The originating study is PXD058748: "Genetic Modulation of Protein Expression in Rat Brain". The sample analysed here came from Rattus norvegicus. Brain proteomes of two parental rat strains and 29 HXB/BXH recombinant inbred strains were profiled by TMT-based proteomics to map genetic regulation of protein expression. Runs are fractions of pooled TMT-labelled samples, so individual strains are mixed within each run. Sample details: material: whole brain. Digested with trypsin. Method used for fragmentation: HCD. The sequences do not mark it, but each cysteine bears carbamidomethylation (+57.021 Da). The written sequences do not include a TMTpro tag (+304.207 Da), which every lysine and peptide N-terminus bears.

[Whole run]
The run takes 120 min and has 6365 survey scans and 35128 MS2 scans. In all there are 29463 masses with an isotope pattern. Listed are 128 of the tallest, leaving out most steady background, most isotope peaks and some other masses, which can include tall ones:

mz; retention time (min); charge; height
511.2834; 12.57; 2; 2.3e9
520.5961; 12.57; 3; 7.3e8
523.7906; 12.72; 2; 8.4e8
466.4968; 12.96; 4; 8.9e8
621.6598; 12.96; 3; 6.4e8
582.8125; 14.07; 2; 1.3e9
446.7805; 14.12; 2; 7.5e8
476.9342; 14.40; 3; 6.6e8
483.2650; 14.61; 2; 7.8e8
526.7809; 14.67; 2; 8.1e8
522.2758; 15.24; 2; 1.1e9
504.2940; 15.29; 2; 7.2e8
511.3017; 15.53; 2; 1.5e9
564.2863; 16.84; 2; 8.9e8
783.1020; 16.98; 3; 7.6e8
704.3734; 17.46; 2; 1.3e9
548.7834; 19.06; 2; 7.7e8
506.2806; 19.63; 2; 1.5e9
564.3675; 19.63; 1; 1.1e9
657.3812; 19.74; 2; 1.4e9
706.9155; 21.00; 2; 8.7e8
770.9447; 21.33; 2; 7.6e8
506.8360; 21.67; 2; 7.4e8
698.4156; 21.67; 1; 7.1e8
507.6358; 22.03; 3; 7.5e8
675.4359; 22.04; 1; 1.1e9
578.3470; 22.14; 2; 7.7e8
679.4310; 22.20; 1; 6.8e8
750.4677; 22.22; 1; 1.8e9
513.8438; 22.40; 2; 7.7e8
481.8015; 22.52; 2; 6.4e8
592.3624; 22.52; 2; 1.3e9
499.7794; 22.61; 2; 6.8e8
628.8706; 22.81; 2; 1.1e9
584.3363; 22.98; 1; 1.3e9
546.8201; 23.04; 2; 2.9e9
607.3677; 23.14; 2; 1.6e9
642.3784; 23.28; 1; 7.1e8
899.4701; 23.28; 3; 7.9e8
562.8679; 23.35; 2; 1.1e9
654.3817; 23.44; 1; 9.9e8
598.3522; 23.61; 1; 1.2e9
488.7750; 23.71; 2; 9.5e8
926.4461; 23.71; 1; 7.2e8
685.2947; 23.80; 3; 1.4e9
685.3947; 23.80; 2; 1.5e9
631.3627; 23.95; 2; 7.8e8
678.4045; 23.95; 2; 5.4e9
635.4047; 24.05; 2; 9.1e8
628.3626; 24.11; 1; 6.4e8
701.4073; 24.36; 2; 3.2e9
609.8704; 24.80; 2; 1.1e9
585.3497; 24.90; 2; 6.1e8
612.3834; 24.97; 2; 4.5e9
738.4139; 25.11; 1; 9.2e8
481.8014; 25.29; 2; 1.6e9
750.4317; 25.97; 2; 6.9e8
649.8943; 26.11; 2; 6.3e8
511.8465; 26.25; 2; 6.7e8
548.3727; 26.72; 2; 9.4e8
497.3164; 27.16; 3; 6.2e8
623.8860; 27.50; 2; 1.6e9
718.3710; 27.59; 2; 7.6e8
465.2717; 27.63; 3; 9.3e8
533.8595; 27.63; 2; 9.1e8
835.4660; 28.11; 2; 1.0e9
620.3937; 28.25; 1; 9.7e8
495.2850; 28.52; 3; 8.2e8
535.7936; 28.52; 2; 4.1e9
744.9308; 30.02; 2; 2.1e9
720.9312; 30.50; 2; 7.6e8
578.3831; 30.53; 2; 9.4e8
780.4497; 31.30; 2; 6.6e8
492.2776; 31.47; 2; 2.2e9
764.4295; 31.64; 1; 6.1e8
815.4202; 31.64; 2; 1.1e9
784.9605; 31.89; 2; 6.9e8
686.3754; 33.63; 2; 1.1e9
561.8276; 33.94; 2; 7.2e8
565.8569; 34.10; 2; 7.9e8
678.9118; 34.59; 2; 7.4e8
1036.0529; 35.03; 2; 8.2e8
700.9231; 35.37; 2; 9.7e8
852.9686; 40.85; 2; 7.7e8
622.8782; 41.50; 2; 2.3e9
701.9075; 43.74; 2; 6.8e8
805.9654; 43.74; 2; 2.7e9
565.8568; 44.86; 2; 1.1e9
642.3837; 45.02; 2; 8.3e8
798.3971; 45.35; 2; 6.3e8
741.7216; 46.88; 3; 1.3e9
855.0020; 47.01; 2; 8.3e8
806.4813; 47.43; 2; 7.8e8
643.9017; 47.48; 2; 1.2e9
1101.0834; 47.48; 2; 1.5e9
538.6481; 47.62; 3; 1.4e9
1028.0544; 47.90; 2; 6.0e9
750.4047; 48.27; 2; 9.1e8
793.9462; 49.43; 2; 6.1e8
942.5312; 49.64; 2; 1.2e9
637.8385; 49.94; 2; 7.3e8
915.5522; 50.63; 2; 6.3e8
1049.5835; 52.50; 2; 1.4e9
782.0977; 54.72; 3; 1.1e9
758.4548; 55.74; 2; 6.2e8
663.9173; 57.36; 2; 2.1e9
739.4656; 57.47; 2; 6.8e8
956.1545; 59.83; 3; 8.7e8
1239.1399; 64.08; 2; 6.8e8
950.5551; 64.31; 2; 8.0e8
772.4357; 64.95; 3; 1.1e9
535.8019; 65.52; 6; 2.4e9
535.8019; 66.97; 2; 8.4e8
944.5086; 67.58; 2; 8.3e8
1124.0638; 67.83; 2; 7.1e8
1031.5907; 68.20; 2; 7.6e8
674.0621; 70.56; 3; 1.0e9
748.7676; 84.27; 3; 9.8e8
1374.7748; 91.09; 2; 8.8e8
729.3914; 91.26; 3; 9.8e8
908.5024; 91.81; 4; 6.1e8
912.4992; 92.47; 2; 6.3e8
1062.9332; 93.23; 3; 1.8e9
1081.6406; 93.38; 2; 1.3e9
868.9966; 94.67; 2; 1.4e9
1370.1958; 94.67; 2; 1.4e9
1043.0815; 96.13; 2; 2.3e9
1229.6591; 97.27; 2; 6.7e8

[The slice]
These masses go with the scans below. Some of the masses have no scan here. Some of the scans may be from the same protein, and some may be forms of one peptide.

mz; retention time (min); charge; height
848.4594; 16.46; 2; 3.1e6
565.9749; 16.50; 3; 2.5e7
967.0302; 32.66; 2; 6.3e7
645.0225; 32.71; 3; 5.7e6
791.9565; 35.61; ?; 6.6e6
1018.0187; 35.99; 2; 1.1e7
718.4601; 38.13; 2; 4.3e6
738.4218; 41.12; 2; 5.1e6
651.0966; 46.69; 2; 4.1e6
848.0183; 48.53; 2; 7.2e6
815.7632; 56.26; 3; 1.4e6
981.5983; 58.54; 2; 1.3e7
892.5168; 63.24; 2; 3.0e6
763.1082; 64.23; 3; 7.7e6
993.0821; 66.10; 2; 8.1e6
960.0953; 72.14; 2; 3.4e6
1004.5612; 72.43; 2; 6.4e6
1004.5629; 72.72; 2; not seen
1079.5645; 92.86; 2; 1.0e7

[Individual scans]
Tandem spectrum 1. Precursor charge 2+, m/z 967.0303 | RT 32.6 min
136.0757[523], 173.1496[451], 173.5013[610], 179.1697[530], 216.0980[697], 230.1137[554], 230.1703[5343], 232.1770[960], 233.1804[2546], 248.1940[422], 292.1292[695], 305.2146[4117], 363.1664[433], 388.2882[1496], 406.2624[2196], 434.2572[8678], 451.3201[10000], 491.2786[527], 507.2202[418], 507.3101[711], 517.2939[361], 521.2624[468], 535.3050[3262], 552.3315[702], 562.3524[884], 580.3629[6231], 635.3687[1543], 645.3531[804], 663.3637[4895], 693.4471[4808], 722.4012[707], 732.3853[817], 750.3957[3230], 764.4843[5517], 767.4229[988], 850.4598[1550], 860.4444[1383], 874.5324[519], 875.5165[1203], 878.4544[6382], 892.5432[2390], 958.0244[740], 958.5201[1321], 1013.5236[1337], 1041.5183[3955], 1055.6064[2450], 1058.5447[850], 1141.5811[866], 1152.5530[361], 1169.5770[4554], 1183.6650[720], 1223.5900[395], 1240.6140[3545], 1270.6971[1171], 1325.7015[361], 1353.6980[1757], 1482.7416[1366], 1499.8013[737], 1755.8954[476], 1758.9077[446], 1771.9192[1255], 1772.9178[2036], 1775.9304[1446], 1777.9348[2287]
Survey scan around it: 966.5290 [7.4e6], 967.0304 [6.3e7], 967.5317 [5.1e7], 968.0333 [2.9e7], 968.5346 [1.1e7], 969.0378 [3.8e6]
Assignments: y1 +K 451.3201, y2 +E 580.3629, y3 +L 693.4471, y4 +A 764.4843, y5 +Q 892.5432, y6 +Y 1055.6064, y7 +Q 1183.6650, y8 +S 1270.6971, y10 +TQ 1499.8013, b1 +E 434.2572, b2 +T 535.3050, b3 +Q 663.3637, b4 +S 750.3957, b5 +Q 878.4544, b6 +Y 1041.5183, b7 +Q 1169.5770, b8 +A 1240.6140, b9 +L 1353.6980, b10 +E 1482.7416, y2-H2O 562.3524, y5-H2O 874.5324, y5-NH3 875.5165, b2-H2O 517.2939, b3-H2O 645.3531, b4-H2O 732.3853, b5-H2O 860.4444, b7-NH3 1152.5530, b8-NH3 1223.5900, a1 406.2624, a2 507.3101, a3 635.3687, a4 722.4012, a5 850.4598, a6 1013.5236, a7 1141.5811, a9 1325.7015, precursor-H2O^2 958.0244, precursor-NH3^2 958.5201, QS internal 216.0980, TQ internal 230.1137, QY internal 292.1292, YQA internal 363.1664, QSQY internal 507.2202, imm. Y 136.0757, intact tag 305.2146
Assignment: ETQSQYQALEK, very high
Source protein: Neurabin-1 (Ppp1r9a, O35867)

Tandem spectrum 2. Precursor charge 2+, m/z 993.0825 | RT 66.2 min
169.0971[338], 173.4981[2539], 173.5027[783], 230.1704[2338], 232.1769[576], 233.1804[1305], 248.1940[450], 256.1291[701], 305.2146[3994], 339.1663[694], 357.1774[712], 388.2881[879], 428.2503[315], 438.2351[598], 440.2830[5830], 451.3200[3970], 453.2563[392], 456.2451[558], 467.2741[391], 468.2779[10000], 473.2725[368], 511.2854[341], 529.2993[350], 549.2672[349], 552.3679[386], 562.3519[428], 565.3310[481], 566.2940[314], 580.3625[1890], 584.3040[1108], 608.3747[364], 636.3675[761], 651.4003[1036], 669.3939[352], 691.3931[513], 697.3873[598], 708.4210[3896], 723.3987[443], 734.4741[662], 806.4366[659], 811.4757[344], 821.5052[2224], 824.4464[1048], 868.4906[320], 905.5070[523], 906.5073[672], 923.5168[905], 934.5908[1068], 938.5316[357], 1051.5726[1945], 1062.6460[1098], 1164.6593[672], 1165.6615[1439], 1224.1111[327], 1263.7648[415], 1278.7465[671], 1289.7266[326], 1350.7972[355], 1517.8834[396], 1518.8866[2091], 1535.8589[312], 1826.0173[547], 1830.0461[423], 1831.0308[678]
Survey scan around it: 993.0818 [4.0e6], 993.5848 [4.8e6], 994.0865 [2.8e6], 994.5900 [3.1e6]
Assignments: y1 +K 451.3200, y2 +E 580.3625, y3 +A 651.4003, y4 +G 708.4210, y5 +L 821.5052, y6 +I 934.5908, y7 +Q 1062.6460, y12 1517.8834, b1 +Y 468.2779, b2 +P 565.3310, b3 +A 636.3675, b4 +S 723.3987, b5 +T 824.4464, b6 +V 923.5168, b7 +Q 1051.5726, b8 +I 1164.6593, y2-H2O 562.3519, y4-NH3 691.3931, b5-H2O 806.4366, b6-H2O 905.5070, a1 440.2830, a3 608.3747, PA internal 169.0971, PAS internal 256.1291, PAST internal 357.1774, PASTV internal 456.2451, PASTVQ internal 584.3040, intact tag 305.2146
Assignment: YPASTVQILGAEK, very high
Source protein: Nucleolar protein 56 (Nop56, F7FCF9)

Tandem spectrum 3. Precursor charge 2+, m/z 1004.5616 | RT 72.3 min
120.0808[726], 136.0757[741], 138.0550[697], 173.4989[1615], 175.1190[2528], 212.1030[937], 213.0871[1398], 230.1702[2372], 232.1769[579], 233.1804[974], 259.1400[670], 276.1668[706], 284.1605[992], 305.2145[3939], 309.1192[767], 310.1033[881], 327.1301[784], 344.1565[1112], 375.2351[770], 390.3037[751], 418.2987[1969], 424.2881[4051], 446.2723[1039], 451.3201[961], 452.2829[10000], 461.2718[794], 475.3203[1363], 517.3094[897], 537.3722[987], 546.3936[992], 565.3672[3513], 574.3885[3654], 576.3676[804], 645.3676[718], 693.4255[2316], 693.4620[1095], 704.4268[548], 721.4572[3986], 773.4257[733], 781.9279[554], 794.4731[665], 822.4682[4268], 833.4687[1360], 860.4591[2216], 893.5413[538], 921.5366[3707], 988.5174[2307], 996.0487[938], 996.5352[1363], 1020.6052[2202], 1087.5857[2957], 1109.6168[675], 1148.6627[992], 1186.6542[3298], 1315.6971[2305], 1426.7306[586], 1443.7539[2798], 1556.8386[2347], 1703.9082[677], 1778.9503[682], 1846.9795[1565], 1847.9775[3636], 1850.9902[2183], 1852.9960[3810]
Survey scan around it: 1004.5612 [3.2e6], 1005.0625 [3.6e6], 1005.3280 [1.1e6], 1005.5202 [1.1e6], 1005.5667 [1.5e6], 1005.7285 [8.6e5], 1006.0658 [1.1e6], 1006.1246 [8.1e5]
Assignments: y1 +R 175.1190, y2 +T 276.1668, y3 +V 375.2351, y4 +A 446.2723, y5 +A 517.3094, y6 +Q 645.3676, y7 +Q 773.4257, y8 +S 860.4591, y9 +Q 988.5174, y10 +V 1087.5857, y11 +V 1186.6542, y12 +E 1315.6971, y13 +Q 1443.7539, y14 +I 1556.8386, b1 +F 452.2829, b2 +I 565.3672, b3 +Q 693.4255, b4 +E 822.4682, b5 +V 921.5366, b6 +V 1020.6052, b7 +Q 1148.6627, y2-NH3 259.1400, y13-NH3 1426.7306, a1 424.2881, a2 537.3722, a4 794.4731, a5 893.5413, precursor-NH3^2 996.0487, QSQ internal 344.1565, imm. F 120.0808, intact tag 305.2145
Assignment: FIQEVVQSQQAAVTR, very high
Source protein: Rho guanine nucleotide exchange factor 1 (Arhgef1, Q9Z1I6)

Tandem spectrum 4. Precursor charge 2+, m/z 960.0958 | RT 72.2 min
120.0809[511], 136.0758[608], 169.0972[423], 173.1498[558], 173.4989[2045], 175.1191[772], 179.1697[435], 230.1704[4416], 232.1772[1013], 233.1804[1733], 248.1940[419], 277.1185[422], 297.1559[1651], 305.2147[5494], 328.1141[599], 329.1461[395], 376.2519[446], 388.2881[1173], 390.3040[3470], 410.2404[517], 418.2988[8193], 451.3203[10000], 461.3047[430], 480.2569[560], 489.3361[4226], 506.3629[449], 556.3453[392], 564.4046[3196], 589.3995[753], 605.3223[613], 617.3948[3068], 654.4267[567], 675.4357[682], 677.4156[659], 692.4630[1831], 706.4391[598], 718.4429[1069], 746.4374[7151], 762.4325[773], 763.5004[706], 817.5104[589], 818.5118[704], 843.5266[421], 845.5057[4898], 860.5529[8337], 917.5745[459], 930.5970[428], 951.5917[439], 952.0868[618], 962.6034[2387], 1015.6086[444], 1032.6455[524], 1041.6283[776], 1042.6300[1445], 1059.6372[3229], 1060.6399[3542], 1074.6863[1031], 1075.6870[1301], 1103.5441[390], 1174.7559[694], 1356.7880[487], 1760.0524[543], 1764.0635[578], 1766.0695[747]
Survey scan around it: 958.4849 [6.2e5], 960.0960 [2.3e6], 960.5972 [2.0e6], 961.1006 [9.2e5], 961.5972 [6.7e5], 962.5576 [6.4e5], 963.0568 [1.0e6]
Assignments: y1 +K 451.3203, y2 +I 564.4046, y3 +Q 692.4630, y4 +A 763.5004, y5 +P 860.5529, y7 +LT 1074.6863, b1 +L 418.2988, b2 +A 489.3361, b3 +Q 617.3948, b4 +E 746.4374, b5 +V 845.5057, b7 +LT 1059.6372, y3-NH3 675.4357, y5-NH3 843.5266, b7-H2O 1041.6283, a1 390.3040, a3 589.3995, a4 718.4429, a5 817.5104, PA internal 169.0972, PAQ internal 297.1559, AQE internal 329.1461, PAQI internal 410.2404, intact tag 305.2147, b7 13C 1060.6399, y7 13C 1075.6870
Assignment: LAQEVLTPAQIK, very high
Source protein: LanC-like protein 3 (Lancl3, D3ZG98)

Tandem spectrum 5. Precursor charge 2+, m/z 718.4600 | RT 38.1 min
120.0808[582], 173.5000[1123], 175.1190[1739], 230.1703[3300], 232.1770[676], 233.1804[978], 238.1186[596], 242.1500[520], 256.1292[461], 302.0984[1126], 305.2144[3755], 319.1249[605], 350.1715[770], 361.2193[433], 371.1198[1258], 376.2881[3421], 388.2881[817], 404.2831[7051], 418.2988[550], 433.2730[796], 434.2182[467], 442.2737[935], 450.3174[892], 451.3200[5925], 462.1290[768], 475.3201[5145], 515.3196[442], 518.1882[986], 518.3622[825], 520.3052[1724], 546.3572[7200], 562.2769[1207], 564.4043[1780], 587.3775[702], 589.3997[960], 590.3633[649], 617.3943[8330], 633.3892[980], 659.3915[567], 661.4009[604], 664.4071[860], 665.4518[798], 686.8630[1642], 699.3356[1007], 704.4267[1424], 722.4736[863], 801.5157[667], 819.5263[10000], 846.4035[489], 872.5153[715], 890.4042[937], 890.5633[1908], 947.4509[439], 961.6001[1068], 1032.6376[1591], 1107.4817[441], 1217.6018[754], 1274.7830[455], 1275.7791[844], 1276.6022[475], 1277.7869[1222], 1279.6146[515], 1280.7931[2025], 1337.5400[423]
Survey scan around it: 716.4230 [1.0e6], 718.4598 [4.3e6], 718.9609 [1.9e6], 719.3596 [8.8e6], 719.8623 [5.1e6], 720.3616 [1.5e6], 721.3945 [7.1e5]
Assignments: y1 +K 451.3200, y2 +L 564.4043, y3 +T 665.4518, y4 +G 722.4736, y5 +P 819.5263, y6 +A 890.5633, y7 +A 961.6001, y8 +A 1032.6376, b1 +V 404.2831, b2 +A 475.3201, b3 +A 546.3572, b4 +A 617.3943, b7 +PGT 872.5153, y5-H2O 801.5157, a1 376.2881, a3 518.3622, a4 589.3997, PGT-H2O internal 238.1186, PGT internal 256.1292, intact tag 305.2144
Assignment: VAAAPGTLK, very high
Source protein: Large ribosomal subunit protein uL30 (rCG_30479, A6JFB7)

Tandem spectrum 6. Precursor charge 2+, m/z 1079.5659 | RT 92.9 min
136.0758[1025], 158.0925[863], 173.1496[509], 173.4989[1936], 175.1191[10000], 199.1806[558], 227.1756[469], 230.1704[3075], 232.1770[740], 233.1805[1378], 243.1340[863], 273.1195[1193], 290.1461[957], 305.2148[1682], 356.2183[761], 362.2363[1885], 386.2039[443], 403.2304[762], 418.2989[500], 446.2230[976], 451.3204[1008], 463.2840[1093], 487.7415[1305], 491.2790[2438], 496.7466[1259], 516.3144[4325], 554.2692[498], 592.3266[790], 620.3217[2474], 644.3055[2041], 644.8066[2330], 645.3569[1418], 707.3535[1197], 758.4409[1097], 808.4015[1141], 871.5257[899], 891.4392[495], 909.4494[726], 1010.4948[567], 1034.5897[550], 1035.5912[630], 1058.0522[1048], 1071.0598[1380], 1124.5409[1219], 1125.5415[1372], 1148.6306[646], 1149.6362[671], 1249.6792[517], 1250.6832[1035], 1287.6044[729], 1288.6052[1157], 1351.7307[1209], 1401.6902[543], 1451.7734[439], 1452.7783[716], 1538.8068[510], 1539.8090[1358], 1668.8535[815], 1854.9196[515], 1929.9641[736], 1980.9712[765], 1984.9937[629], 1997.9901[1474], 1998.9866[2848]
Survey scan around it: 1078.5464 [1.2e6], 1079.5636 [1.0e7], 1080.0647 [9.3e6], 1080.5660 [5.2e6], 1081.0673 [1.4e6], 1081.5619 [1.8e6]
Assignments: y1 +R 175.1191, y2 +D 290.1461, y3 +I 403.2304, y4 +L 516.3144, y5 +E 645.3569, y6 +I 758.4409, y7 +L 871.5257, y8 +Y 1034.5897, y9 +N 1148.6306, y10 +T 1249.6792, y12 +TT 1451.7734, y13 +S 1538.8068, b1 +G 362.2363, b2 +E 491.2790, b3 +E 620.3217, b4 +S 707.3535, b5 +T 808.4015, b6 +T 909.4494, b7 +T 1010.4948, b8 +N 1124.5409, b9 +Y 1287.6044, y1-NH3 158.0925, y2-NH3 273.1195, y3-NH3 386.2039, b6-H2O 891.4392, a2 463.2840, a3 592.3266, precursor-NH3^2 1071.0598, LI-CO internal 199.1806, LI internal 227.1756, IE internal 243.1340, LIE internal 356.2183, imm. Y 136.0758, intact tag 305.2148, y8 13C 1035.5912, b8 13C 1125.5415, y9 13C 1149.6362, y12 13C 1452.7783
Assignment: GEESTTTNYLIELIDR, very high
Source protein: Disintegrin and metalloproteinase domain-containing protein 17 (Adam17, Q9Z1K9)

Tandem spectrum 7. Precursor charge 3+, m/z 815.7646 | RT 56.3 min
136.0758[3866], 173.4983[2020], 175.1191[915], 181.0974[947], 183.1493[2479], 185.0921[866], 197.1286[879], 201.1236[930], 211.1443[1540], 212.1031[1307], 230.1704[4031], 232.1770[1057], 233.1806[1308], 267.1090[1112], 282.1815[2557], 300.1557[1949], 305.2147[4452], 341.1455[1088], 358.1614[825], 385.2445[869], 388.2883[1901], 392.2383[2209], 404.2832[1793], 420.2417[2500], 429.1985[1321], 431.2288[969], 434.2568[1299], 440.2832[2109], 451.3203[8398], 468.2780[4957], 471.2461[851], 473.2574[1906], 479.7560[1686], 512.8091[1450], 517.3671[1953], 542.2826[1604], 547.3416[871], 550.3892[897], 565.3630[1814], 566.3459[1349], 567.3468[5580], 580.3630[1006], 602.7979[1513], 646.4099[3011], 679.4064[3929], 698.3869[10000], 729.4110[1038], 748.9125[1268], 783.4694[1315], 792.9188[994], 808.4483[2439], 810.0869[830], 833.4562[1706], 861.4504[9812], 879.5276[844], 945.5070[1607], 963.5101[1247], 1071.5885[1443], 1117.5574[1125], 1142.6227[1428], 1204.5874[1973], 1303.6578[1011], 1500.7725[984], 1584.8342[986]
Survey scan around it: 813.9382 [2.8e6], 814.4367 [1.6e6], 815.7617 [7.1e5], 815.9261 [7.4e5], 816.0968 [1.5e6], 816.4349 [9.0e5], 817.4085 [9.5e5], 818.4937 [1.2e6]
Assignments: y1 +K 451.3203, y2 +N 565.3630, y3 +N 679.4064, y4 +E 808.4483, y5 +H 945.5070, y5^2 473.2574, y7 +GD 1117.5574, y8 +S 1204.5874, y8^2 602.7979, y9 +V 1303.6578, y12 +PIA 1584.8342, y12^2 792.9188, b1 +Y 468.2780, b2 +V 567.3468, b3 +M 698.3869, b4 +Y 861.4504, b6 +PI 1071.5885, b7 +A 1142.6227, b11 1500.7725, a1 440.2832, a4 833.4562, precursor-NH3^3 810.0869, PI-CO internal 183.1493, PI internal 211.1443, HE internal 267.1090, PIA internal 282.1815, imm. Y 136.0758, intact tag 305.2147
Assignment: YVMYPIAVSGDHENNK, very high
Source protein: Disintegrin and metalloproteinase domain-containing protein 17 (Adam17, Q9Z1K9)

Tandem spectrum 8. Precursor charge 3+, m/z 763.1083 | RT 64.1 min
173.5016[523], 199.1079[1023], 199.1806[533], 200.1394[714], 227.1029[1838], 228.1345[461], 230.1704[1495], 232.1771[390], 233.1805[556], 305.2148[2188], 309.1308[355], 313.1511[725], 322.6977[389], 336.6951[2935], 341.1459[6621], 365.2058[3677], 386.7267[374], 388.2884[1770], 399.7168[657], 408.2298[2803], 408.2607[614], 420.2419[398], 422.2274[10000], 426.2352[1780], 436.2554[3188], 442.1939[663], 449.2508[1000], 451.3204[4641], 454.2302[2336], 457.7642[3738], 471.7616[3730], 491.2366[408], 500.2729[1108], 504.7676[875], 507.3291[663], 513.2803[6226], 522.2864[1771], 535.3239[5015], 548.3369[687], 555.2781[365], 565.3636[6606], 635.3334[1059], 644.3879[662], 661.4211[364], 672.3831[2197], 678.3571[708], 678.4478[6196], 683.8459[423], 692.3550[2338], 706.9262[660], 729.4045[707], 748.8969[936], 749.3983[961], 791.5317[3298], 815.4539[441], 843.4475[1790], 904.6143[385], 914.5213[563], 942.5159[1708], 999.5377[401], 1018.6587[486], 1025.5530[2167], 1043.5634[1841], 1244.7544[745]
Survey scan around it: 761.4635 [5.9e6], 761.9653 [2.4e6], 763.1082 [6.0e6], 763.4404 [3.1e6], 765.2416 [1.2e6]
Assignments: y1 +K 451.3204, y2 +N 565.3636, y3 +L 678.4478, y4 +I 791.5317, y5 +I 904.6143, y6 +N 1018.6587, y8 +PE 1244.7544, b1 +M 436.2554, b2 +V 535.3239, b3 +H 672.3831, b3^2 336.6951, b4 +G 729.4045, b4^2 365.2058, b5 +N 843.4475, b5^2 422.2274, b6 +V 942.5159, b6^2 471.7616, b7 +T 1043.5634, b7^2 522.2864, b9^2 +PE 635.3334, b10^2 +N 692.3550, b11^2 +I 748.8969, y2-NH3 548.3369, y3-NH3 661.4211, b7-H2O 1025.5530, b7-H2O^2 513.2803, b10-NH3^2 683.8459, a1 408.2607, a2 507.3291, a3 644.3879, a5 815.4539, a6 914.5213, TP internal 199.1079, NI-CO internal 200.1394, PE internal 227.1029, NI internal 228.1345, HGN internal 309.1308, PEN internal 341.1459, TPEN internal 442.1939, PENI internal 454.2302, intact tag 305.2148, b11^2 13C 749.3983
Assignment: MVHGNVTPENIILNK, very high
Source protein: SCY1-like protein 2 (Scyl2, A0A0G2JVC2)

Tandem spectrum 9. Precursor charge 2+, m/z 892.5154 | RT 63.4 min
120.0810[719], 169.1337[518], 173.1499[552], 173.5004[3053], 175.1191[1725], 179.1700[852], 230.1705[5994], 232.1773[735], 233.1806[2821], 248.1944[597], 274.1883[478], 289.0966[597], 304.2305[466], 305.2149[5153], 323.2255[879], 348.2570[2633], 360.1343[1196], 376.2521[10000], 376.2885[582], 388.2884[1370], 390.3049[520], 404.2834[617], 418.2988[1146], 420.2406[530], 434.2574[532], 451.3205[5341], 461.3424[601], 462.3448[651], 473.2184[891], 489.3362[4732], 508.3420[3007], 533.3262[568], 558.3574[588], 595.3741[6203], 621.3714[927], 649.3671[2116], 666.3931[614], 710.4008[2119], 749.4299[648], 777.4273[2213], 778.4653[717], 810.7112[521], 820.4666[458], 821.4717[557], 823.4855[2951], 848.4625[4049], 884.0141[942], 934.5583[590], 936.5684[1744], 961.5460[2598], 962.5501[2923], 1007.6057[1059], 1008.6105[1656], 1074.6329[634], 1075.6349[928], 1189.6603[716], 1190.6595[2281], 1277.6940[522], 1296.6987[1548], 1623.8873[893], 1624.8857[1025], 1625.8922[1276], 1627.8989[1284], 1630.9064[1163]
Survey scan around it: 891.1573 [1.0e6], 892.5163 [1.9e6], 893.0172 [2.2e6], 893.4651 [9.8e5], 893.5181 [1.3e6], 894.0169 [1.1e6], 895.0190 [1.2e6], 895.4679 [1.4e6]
Assignments: y1 +K 451.3205, y2 +G 508.3420, y3 +S 595.3741, y4 +D 710.4008, y5 +L 823.4855, y6 +I 936.5684, y7 +A 1007.6057, b1 +A 376.2521, b2 +I 489.3362, b3 +C 649.3671, b4 +Q 777.4273, b5 +A 848.4625, b6 +I 961.5460, b7 +L 1074.6329, b8 +D 1189.6603, y9-H2O 1277.6940, a1 348.2570, a2 461.3424, a3 621.3714, a4 749.4299, a5 820.4666, CQ internal 289.0966, CQA internal 360.1343, ICQA internal 473.2184, intact tag 305.2149, b6 13C 962.5501
Assignment: AICQAILDSGK, very high
Source protein: LanC-like protein 3 (Lancl3, D3ZG98)

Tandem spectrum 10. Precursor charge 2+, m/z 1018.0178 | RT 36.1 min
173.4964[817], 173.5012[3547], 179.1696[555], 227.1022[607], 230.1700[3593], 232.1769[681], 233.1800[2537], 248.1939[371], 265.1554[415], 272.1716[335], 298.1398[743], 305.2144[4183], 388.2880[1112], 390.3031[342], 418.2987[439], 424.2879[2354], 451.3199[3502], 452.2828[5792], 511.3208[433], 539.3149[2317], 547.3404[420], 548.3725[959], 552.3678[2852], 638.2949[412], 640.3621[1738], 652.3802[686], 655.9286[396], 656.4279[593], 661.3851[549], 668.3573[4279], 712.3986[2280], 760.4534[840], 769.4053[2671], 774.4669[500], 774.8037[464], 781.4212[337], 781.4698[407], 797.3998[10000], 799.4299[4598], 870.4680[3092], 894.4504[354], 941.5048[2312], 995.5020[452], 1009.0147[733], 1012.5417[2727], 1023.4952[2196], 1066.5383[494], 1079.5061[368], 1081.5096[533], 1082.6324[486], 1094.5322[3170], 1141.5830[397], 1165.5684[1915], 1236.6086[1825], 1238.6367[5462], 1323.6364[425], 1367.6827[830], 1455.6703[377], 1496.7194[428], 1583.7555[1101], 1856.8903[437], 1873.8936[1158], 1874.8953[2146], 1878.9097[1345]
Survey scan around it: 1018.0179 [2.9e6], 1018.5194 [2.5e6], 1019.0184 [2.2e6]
Assignments: y1 +K 451.3199, y2 +T 552.3678, y3 +C 712.3986, y4 +S 799.4299, y5 +A 870.4680, y6 +A 941.5048, y7 +A 1012.5417, y8 +E 1141.5830, y9 +P 1238.6367, y10 +E 1367.6827, y11 +E 1496.7194, y12 +S 1583.7555, b1 +F 452.2828, b2 +S 539.3149, b3 +E 668.3573, b4 +E 797.3998, b5 +P 894.4504, b6 +E 1023.4952, b7 +A 1094.5322, b8 +A 1165.5684, b9 +A 1236.6086, b10 +S 1323.6364, y4-H2O 781.4212, a1 424.2879, a2 511.3208, a3 640.3621, a4 769.4053, a6 995.5020, a7 1066.5383, precursor-H2O^2 1009.0147, EP internal 227.1022, PEA internal 298.1398, intact tag 305.2144
Assignment: FSEEPEAAASCTK, very high
Source protein: Nucleolar protein 56 (Nop56, F7FCF9)

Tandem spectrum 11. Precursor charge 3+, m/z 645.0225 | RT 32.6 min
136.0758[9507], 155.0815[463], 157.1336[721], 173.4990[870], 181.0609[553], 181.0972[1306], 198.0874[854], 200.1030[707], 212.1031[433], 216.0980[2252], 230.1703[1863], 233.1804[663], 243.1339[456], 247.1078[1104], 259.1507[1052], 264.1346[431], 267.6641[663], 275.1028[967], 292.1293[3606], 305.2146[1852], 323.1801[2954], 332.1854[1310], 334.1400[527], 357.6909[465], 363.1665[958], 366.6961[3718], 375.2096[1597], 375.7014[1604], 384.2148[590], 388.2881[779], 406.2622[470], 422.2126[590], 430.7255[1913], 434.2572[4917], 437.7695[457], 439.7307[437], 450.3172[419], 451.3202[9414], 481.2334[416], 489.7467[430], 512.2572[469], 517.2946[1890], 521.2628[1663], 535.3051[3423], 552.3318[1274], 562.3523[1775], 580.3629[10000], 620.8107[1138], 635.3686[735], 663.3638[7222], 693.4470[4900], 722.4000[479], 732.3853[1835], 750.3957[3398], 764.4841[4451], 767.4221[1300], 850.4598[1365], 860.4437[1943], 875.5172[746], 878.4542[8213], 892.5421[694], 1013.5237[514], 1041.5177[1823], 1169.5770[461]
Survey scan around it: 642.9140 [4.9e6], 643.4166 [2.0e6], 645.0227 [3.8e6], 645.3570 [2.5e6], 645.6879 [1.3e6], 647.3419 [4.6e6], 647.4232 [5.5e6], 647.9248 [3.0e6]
The same neutral mass as scan 1, in a different charge state and at about the same time. Recurring here: that scan's b5, b6, b7, y1, y2, y3, y4 and y5.
Assignments: y1 +K 451.3202, y2 +E 580.3629, y3 +L 693.4470, y4 +A 764.4841, y5 +Q 892.5421, b1 +E 434.2572, b2 +T 535.3051, b3 +Q 663.3638, b4 +S 750.3957, b5 +Q 878.4542, b6 +Y 1041.5177, b7 +Q 1169.5770, y2-H2O 562.3523, y5-NH3 875.5172, y5-H2O^2 437.7695, b2-H2O 517.2946, b4-H2O 732.3853, b5-H2O 860.4437, a1 406.2622, a3 635.3686, a4 722.4000, a5 850.4598, a6 1013.5237, QS-H2O internal 198.0874, QA internal 200.1030, QS internal 216.0980, LE internal 243.1339, QY-CO internal 264.1346, QY internal 292.1293, YQA internal 363.1665, imm. Y 136.0758, intact tag 305.2146
Assignment: ETQSQYQALEK, very high
Source protein: Neurabin-1 (Ppp1r9a, O35867)

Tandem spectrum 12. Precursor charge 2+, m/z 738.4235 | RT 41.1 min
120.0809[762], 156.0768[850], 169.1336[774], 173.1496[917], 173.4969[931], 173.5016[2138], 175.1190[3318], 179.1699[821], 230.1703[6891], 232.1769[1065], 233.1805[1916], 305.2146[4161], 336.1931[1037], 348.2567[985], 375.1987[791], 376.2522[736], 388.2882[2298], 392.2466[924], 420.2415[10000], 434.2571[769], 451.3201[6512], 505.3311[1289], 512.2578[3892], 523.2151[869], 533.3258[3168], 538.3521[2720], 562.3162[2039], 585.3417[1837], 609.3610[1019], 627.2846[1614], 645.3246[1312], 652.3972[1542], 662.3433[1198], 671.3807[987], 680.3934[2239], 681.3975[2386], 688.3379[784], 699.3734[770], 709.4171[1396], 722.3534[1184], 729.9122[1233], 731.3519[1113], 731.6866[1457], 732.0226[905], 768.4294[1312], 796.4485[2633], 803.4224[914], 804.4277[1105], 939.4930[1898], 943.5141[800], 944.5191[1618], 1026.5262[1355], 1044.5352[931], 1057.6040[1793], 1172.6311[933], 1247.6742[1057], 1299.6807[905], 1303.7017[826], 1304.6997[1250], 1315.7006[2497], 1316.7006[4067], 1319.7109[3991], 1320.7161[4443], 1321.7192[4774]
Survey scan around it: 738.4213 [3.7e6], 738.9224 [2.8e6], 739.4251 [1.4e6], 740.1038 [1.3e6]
Assignments: y1 +K 451.3201, y2 +S 538.3521, y3 +N 652.3972, y4 +G 709.4171, y5 +S 796.4485, y6 +F 943.5141, b1 +D 420.2415, b2 +L 533.3258, b3 +F 680.3934, a1 392.2466, a2 505.3311, precursor-NH3^2 729.9122, imm. F 120.0809, intact tag 305.2146
Assignment: DLFSGNSK, very high
Source protein: Nucleus accumbens-associated protein 2 (Nacc2, Q562B4)

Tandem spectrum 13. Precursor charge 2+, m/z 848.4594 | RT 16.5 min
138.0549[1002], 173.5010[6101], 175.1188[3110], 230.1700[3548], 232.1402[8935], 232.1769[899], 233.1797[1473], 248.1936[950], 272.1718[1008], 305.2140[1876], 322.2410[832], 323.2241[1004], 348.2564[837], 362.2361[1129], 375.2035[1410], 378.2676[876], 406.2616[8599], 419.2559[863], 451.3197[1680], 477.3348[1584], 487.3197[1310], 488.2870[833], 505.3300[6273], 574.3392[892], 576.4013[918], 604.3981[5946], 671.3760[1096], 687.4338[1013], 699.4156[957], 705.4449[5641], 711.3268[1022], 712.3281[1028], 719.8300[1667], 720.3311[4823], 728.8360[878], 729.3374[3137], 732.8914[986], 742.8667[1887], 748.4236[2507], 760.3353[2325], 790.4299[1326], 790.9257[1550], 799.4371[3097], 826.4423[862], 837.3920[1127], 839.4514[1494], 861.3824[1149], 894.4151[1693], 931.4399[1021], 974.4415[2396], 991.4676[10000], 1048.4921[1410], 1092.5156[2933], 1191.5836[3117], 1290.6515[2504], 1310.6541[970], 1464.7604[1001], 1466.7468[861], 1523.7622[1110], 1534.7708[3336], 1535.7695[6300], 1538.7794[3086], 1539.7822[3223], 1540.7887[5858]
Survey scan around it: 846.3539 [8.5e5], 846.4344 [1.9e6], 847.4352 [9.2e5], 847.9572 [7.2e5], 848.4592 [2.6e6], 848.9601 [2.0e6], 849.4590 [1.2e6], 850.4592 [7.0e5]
Assignments: y1 +R 175.1188, y2 +G 232.1402, y8 837.3920, y9 +G 894.4151, y10 +P 991.4676, y11 +T 1092.5156, y12 +V 1191.5836, y13 +V 1290.6515, b1 +T 406.2616, b2 +V 505.3300, b3 +V 604.3981, b4 +T 705.4449, b12 1464.7604, b12^2 732.8914, y10-NH3 974.4415, b2-H2O 487.3197, b4-H2O 687.4338, a1 378.2676, a2 477.3348, a3 576.4013, precursor-H2O^2 839.4514, intact tag 305.2140
Assignment: TVVTPGPAGQHDGR, very high
Source protein: Gap junction gamma-2 protein (Gjc2, Q80XF7)

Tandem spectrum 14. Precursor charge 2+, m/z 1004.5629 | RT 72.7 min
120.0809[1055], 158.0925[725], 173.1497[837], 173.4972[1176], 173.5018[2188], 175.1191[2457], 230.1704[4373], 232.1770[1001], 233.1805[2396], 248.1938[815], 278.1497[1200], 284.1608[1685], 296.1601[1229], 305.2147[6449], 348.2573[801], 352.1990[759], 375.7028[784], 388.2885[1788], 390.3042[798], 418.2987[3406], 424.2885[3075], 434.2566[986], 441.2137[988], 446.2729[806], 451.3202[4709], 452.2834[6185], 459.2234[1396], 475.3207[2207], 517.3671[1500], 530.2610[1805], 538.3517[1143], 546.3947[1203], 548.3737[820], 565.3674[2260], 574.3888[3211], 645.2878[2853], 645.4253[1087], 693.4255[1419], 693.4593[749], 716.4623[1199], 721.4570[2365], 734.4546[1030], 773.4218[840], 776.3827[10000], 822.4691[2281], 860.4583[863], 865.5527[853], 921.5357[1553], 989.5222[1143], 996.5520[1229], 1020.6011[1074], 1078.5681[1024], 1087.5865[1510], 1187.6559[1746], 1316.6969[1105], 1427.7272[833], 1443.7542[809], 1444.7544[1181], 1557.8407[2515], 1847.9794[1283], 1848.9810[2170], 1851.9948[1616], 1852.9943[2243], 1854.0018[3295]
Same precursor as scan 3 and at about the same time. The peaks in common include scan 3's b5, b6, y1, y4, y7, y8, y10 and y13.
Assignments: y1 +R 175.1191, y4 +AVT 446.2729, y7 +QQA 773.4218, y8 +S 860.4583, y10 +VQ 1087.5865, y13 +QEV 1443.7542, b1 +F 452.2834, b2 +I 565.3674, b3 +Q 693.4255, b4 +E 822.4691, b5 +V 921.5357, b6 +V 1020.6011, y1-NH3 158.0925, a1 424.2885, imm. F 120.0809, intact tag 305.2147, y13 13C 1444.7544
Assignment: FIQEVVQSQQAAVTR, very high
Source protein: Rho guanine nucleotide exchange factor 1 (Arhgef1, Q9Z1I6)

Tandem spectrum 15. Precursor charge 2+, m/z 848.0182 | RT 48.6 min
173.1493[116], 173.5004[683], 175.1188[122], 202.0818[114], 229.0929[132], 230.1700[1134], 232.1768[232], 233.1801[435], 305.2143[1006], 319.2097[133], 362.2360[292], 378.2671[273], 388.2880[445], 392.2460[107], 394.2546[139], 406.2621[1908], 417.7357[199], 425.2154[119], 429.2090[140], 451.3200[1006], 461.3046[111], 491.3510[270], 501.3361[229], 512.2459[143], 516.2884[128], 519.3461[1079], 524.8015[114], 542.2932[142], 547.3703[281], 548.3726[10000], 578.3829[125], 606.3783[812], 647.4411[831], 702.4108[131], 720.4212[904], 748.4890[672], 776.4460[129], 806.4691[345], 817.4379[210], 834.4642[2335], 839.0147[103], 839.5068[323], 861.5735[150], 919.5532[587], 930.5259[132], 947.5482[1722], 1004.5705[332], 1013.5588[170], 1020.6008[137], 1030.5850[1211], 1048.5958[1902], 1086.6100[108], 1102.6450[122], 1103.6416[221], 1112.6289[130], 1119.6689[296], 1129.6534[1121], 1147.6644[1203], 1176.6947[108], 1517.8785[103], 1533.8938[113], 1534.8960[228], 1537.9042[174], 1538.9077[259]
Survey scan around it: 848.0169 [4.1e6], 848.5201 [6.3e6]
Assignments: y1 +K 451.3200, y2 +P 548.3726, y3 +V 647.4411, y4 +T 748.4890, y5 +I 861.5735, y8 +SNN 1176.6947, b1 +T 406.2621, b2 +L 519.3461, b3 +S 606.3783, b4 +N 720.4212, b5 +N 834.4642, b6 +I 947.5482, b7 +T 1048.5958, b8 +V 1147.6644, b2-H2O 501.3361, b4-H2O 702.4108, b5-NH3 817.4379, b6-NH3 930.5259, b7-H2O 1030.5850, b8-H2O 1129.6534, a1 378.2671, a2 491.3510, a3 578.3829, a5 806.4691, a6 919.5532, a7 1020.6008, a8 1119.6689, precursor-H2O^2 839.0147, precursor-NH3^2 839.5068, SN internal 202.0818, NN internal 229.0929, LSNN internal 429.2090, intact tag 305.2143
Assignment: TLSNNITVPK, very high
Source protein: Transient receptor potential cation channel subfamily M member 3 (Trpm3, A0A8I6ALW5)

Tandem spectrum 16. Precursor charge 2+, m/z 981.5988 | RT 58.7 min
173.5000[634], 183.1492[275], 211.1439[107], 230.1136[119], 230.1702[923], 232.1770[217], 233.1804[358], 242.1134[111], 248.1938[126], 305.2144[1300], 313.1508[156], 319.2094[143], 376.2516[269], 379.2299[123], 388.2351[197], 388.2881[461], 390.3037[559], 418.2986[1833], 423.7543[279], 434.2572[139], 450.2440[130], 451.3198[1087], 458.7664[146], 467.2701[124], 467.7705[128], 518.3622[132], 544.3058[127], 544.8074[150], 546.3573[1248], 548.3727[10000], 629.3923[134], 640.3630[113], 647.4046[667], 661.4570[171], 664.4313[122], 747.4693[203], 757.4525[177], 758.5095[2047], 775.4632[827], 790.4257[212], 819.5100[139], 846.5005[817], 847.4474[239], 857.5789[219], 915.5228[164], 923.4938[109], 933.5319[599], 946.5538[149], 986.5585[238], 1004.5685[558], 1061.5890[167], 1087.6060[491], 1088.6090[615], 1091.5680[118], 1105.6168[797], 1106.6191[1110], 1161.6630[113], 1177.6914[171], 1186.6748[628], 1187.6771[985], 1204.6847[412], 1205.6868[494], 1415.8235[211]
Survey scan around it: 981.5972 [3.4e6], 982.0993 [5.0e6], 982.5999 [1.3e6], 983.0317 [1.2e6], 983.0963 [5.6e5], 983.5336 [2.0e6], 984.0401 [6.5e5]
Assignments: y1 +K 451.3198, y2 +P 548.3727, y3 +I 661.4570, y4 +P 758.5095, y5 +V 857.5789, b1 +L 418.2986, b2 +Q 546.3573, b3 +T 647.4046, b4 +Q 775.4632, b5 +A 846.5005, b6 +S 933.5319, b7 +A 1004.5685, b8 +T 1105.6168, b9 +V 1204.6847, b3-H2O 629.3923, b4-H2O 757.4525, b6-H2O 915.5228, b7-H2O 986.5585, b8-H2O 1087.6060, b9-H2O 1186.6748, a1 390.3037, a2 518.3622, a4 747.4693, PI-CO internal 183.1492, PI internal 211.1439, QT internal 230.1136, intact tag 305.2144, b8-H2O 13C 1088.6090, b9 13C 1205.6868
Assignment: LQTQASATVPIPK, very high
Source protein: Vigilin (Hdlbp, Q9Z1A6)

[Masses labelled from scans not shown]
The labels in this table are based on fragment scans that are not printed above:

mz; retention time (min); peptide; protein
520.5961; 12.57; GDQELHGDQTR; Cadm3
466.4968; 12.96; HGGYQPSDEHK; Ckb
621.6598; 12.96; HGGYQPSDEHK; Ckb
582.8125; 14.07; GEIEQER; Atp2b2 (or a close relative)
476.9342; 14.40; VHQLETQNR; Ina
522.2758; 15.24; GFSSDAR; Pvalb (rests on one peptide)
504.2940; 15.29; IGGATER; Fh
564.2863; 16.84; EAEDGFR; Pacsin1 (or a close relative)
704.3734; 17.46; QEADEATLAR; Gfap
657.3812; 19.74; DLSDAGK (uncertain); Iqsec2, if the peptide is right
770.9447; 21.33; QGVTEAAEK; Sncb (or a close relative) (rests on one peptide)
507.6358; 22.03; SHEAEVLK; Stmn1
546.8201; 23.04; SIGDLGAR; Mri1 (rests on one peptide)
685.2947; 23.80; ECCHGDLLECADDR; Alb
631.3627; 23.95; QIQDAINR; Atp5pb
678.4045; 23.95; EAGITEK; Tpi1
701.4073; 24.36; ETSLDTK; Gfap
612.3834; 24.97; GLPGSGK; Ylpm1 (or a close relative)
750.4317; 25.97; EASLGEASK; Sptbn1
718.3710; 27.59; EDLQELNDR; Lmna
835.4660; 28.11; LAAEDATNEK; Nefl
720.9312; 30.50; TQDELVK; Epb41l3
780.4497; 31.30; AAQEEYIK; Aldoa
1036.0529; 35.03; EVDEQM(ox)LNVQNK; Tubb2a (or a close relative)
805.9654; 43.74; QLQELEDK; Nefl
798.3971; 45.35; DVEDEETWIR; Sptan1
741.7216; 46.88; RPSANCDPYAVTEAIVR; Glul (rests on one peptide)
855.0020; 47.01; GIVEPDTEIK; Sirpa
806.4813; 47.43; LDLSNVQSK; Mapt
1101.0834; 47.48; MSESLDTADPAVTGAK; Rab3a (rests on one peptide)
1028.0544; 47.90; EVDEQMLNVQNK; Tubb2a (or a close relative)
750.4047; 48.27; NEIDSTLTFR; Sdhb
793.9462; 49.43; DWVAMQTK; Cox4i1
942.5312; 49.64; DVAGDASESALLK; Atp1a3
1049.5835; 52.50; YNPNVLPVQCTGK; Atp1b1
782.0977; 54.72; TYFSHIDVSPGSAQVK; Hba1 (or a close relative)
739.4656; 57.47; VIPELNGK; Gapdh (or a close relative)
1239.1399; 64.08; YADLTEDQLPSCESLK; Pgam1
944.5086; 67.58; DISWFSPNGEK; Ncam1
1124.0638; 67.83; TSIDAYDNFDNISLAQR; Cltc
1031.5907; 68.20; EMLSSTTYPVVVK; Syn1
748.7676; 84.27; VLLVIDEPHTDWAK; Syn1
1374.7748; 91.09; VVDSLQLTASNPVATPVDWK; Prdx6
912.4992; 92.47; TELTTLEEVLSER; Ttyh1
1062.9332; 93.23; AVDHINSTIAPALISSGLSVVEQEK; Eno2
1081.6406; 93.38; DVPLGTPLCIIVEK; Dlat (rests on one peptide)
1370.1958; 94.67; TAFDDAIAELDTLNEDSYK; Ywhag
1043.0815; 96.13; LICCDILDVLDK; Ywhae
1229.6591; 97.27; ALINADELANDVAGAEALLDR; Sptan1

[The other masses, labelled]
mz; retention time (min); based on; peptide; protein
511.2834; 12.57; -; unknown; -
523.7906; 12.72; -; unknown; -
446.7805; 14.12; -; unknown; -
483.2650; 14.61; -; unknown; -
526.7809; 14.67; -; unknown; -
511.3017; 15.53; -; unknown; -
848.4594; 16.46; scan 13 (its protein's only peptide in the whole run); TVVTPGPAGQHDGR; Gjc2 (rests on one peptide)
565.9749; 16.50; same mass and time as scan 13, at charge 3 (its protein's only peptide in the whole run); TVVTPGPAGQHDGR; Gjc2 (rests on one peptide)
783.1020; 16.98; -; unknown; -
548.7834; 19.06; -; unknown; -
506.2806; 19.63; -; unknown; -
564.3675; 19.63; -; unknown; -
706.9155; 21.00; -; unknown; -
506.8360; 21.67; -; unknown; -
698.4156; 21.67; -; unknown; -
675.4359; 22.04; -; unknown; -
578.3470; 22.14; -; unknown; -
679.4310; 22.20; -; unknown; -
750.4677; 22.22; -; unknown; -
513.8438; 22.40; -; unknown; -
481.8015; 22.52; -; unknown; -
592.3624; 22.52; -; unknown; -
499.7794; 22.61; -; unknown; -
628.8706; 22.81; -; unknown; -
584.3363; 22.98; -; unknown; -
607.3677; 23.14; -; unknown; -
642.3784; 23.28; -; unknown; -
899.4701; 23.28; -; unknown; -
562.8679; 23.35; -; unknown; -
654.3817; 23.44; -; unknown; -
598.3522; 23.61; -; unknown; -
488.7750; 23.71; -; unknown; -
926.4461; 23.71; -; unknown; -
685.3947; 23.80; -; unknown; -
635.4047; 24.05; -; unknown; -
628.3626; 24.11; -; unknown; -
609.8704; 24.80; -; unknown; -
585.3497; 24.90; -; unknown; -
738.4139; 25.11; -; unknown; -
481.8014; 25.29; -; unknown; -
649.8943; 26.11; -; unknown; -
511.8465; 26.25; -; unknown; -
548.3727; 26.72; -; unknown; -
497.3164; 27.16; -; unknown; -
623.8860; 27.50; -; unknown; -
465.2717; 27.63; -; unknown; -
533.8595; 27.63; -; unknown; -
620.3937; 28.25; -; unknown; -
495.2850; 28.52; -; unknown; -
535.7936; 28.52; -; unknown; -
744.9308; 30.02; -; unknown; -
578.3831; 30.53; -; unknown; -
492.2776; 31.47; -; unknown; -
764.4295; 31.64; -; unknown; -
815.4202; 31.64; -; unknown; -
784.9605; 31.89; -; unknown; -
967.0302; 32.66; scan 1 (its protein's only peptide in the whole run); ETQSQYQALEK; Ppp1r9a (rests on one peptide)
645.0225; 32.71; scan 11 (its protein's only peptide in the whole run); ETQSQYQALEK; Ppp1r9a (rests on one peptide)
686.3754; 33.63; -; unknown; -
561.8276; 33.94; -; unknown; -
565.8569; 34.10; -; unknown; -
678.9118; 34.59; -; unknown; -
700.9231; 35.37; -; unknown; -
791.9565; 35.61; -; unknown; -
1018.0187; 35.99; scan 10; FSEEPEAAASCTK; Nop56
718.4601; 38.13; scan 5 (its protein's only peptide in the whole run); VAAAPGTLK; Large ribosomal subunit protein uL30 (A6JFB7) (rests on one peptide)
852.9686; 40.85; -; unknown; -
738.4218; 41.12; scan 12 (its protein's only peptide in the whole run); DLFSGNSK; Nacc2 (rests on one peptide)
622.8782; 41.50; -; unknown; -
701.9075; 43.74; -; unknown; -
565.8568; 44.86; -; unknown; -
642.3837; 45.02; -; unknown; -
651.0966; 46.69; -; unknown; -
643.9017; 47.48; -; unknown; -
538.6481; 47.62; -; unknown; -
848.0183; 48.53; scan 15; TLSNNITVPK; Trpm3
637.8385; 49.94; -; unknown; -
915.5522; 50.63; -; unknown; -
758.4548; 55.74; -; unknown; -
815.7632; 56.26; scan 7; YVMYPIAVSGDHENNK; Adam17
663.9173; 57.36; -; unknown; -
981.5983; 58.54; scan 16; LQTQASATVPIPK; Hdlbp
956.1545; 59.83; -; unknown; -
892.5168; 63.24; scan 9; AICQAILDSGK; Lancl3
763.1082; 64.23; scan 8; MVHGNVTPENIILNK; Scyl2
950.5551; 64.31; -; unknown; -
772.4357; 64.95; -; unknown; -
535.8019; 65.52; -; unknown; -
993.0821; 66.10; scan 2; YPASTVQILGAEK; Nop56
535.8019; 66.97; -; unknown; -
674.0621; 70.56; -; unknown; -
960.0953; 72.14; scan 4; LAQEVLTPAQIK; Lancl3
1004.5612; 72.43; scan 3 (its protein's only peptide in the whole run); FIQEVVQSQQAAVTR; Arhgef1 (rests on one peptide)
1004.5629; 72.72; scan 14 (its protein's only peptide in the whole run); FIQEVVQSQQAAVTR; Arhgef1 (rests on one peptide)
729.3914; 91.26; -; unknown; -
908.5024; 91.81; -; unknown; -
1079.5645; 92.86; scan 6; GEESTTTNYLIELIDR; Adam17
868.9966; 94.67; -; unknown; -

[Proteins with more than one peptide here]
- Scans 2 and 10: 2 peptides of Nucleolar protein 56 (Nop56, F7FCF9). These scans cover residues 321-333 and 560-572 of its 588 residues.
- Scans 4 and 9: 2 peptides of LanC-like protein 3 (Lancl3, D3ZG98). These scans cover residues 188-210 of its 420 residues.
- Scans 6 and 7: 2 peptides of Disintegrin and metalloproteinase domain-containing protein 17 (Adam17, Q9Z1K9). These scans cover residues 242-257 and 433-448 of its 827 residues.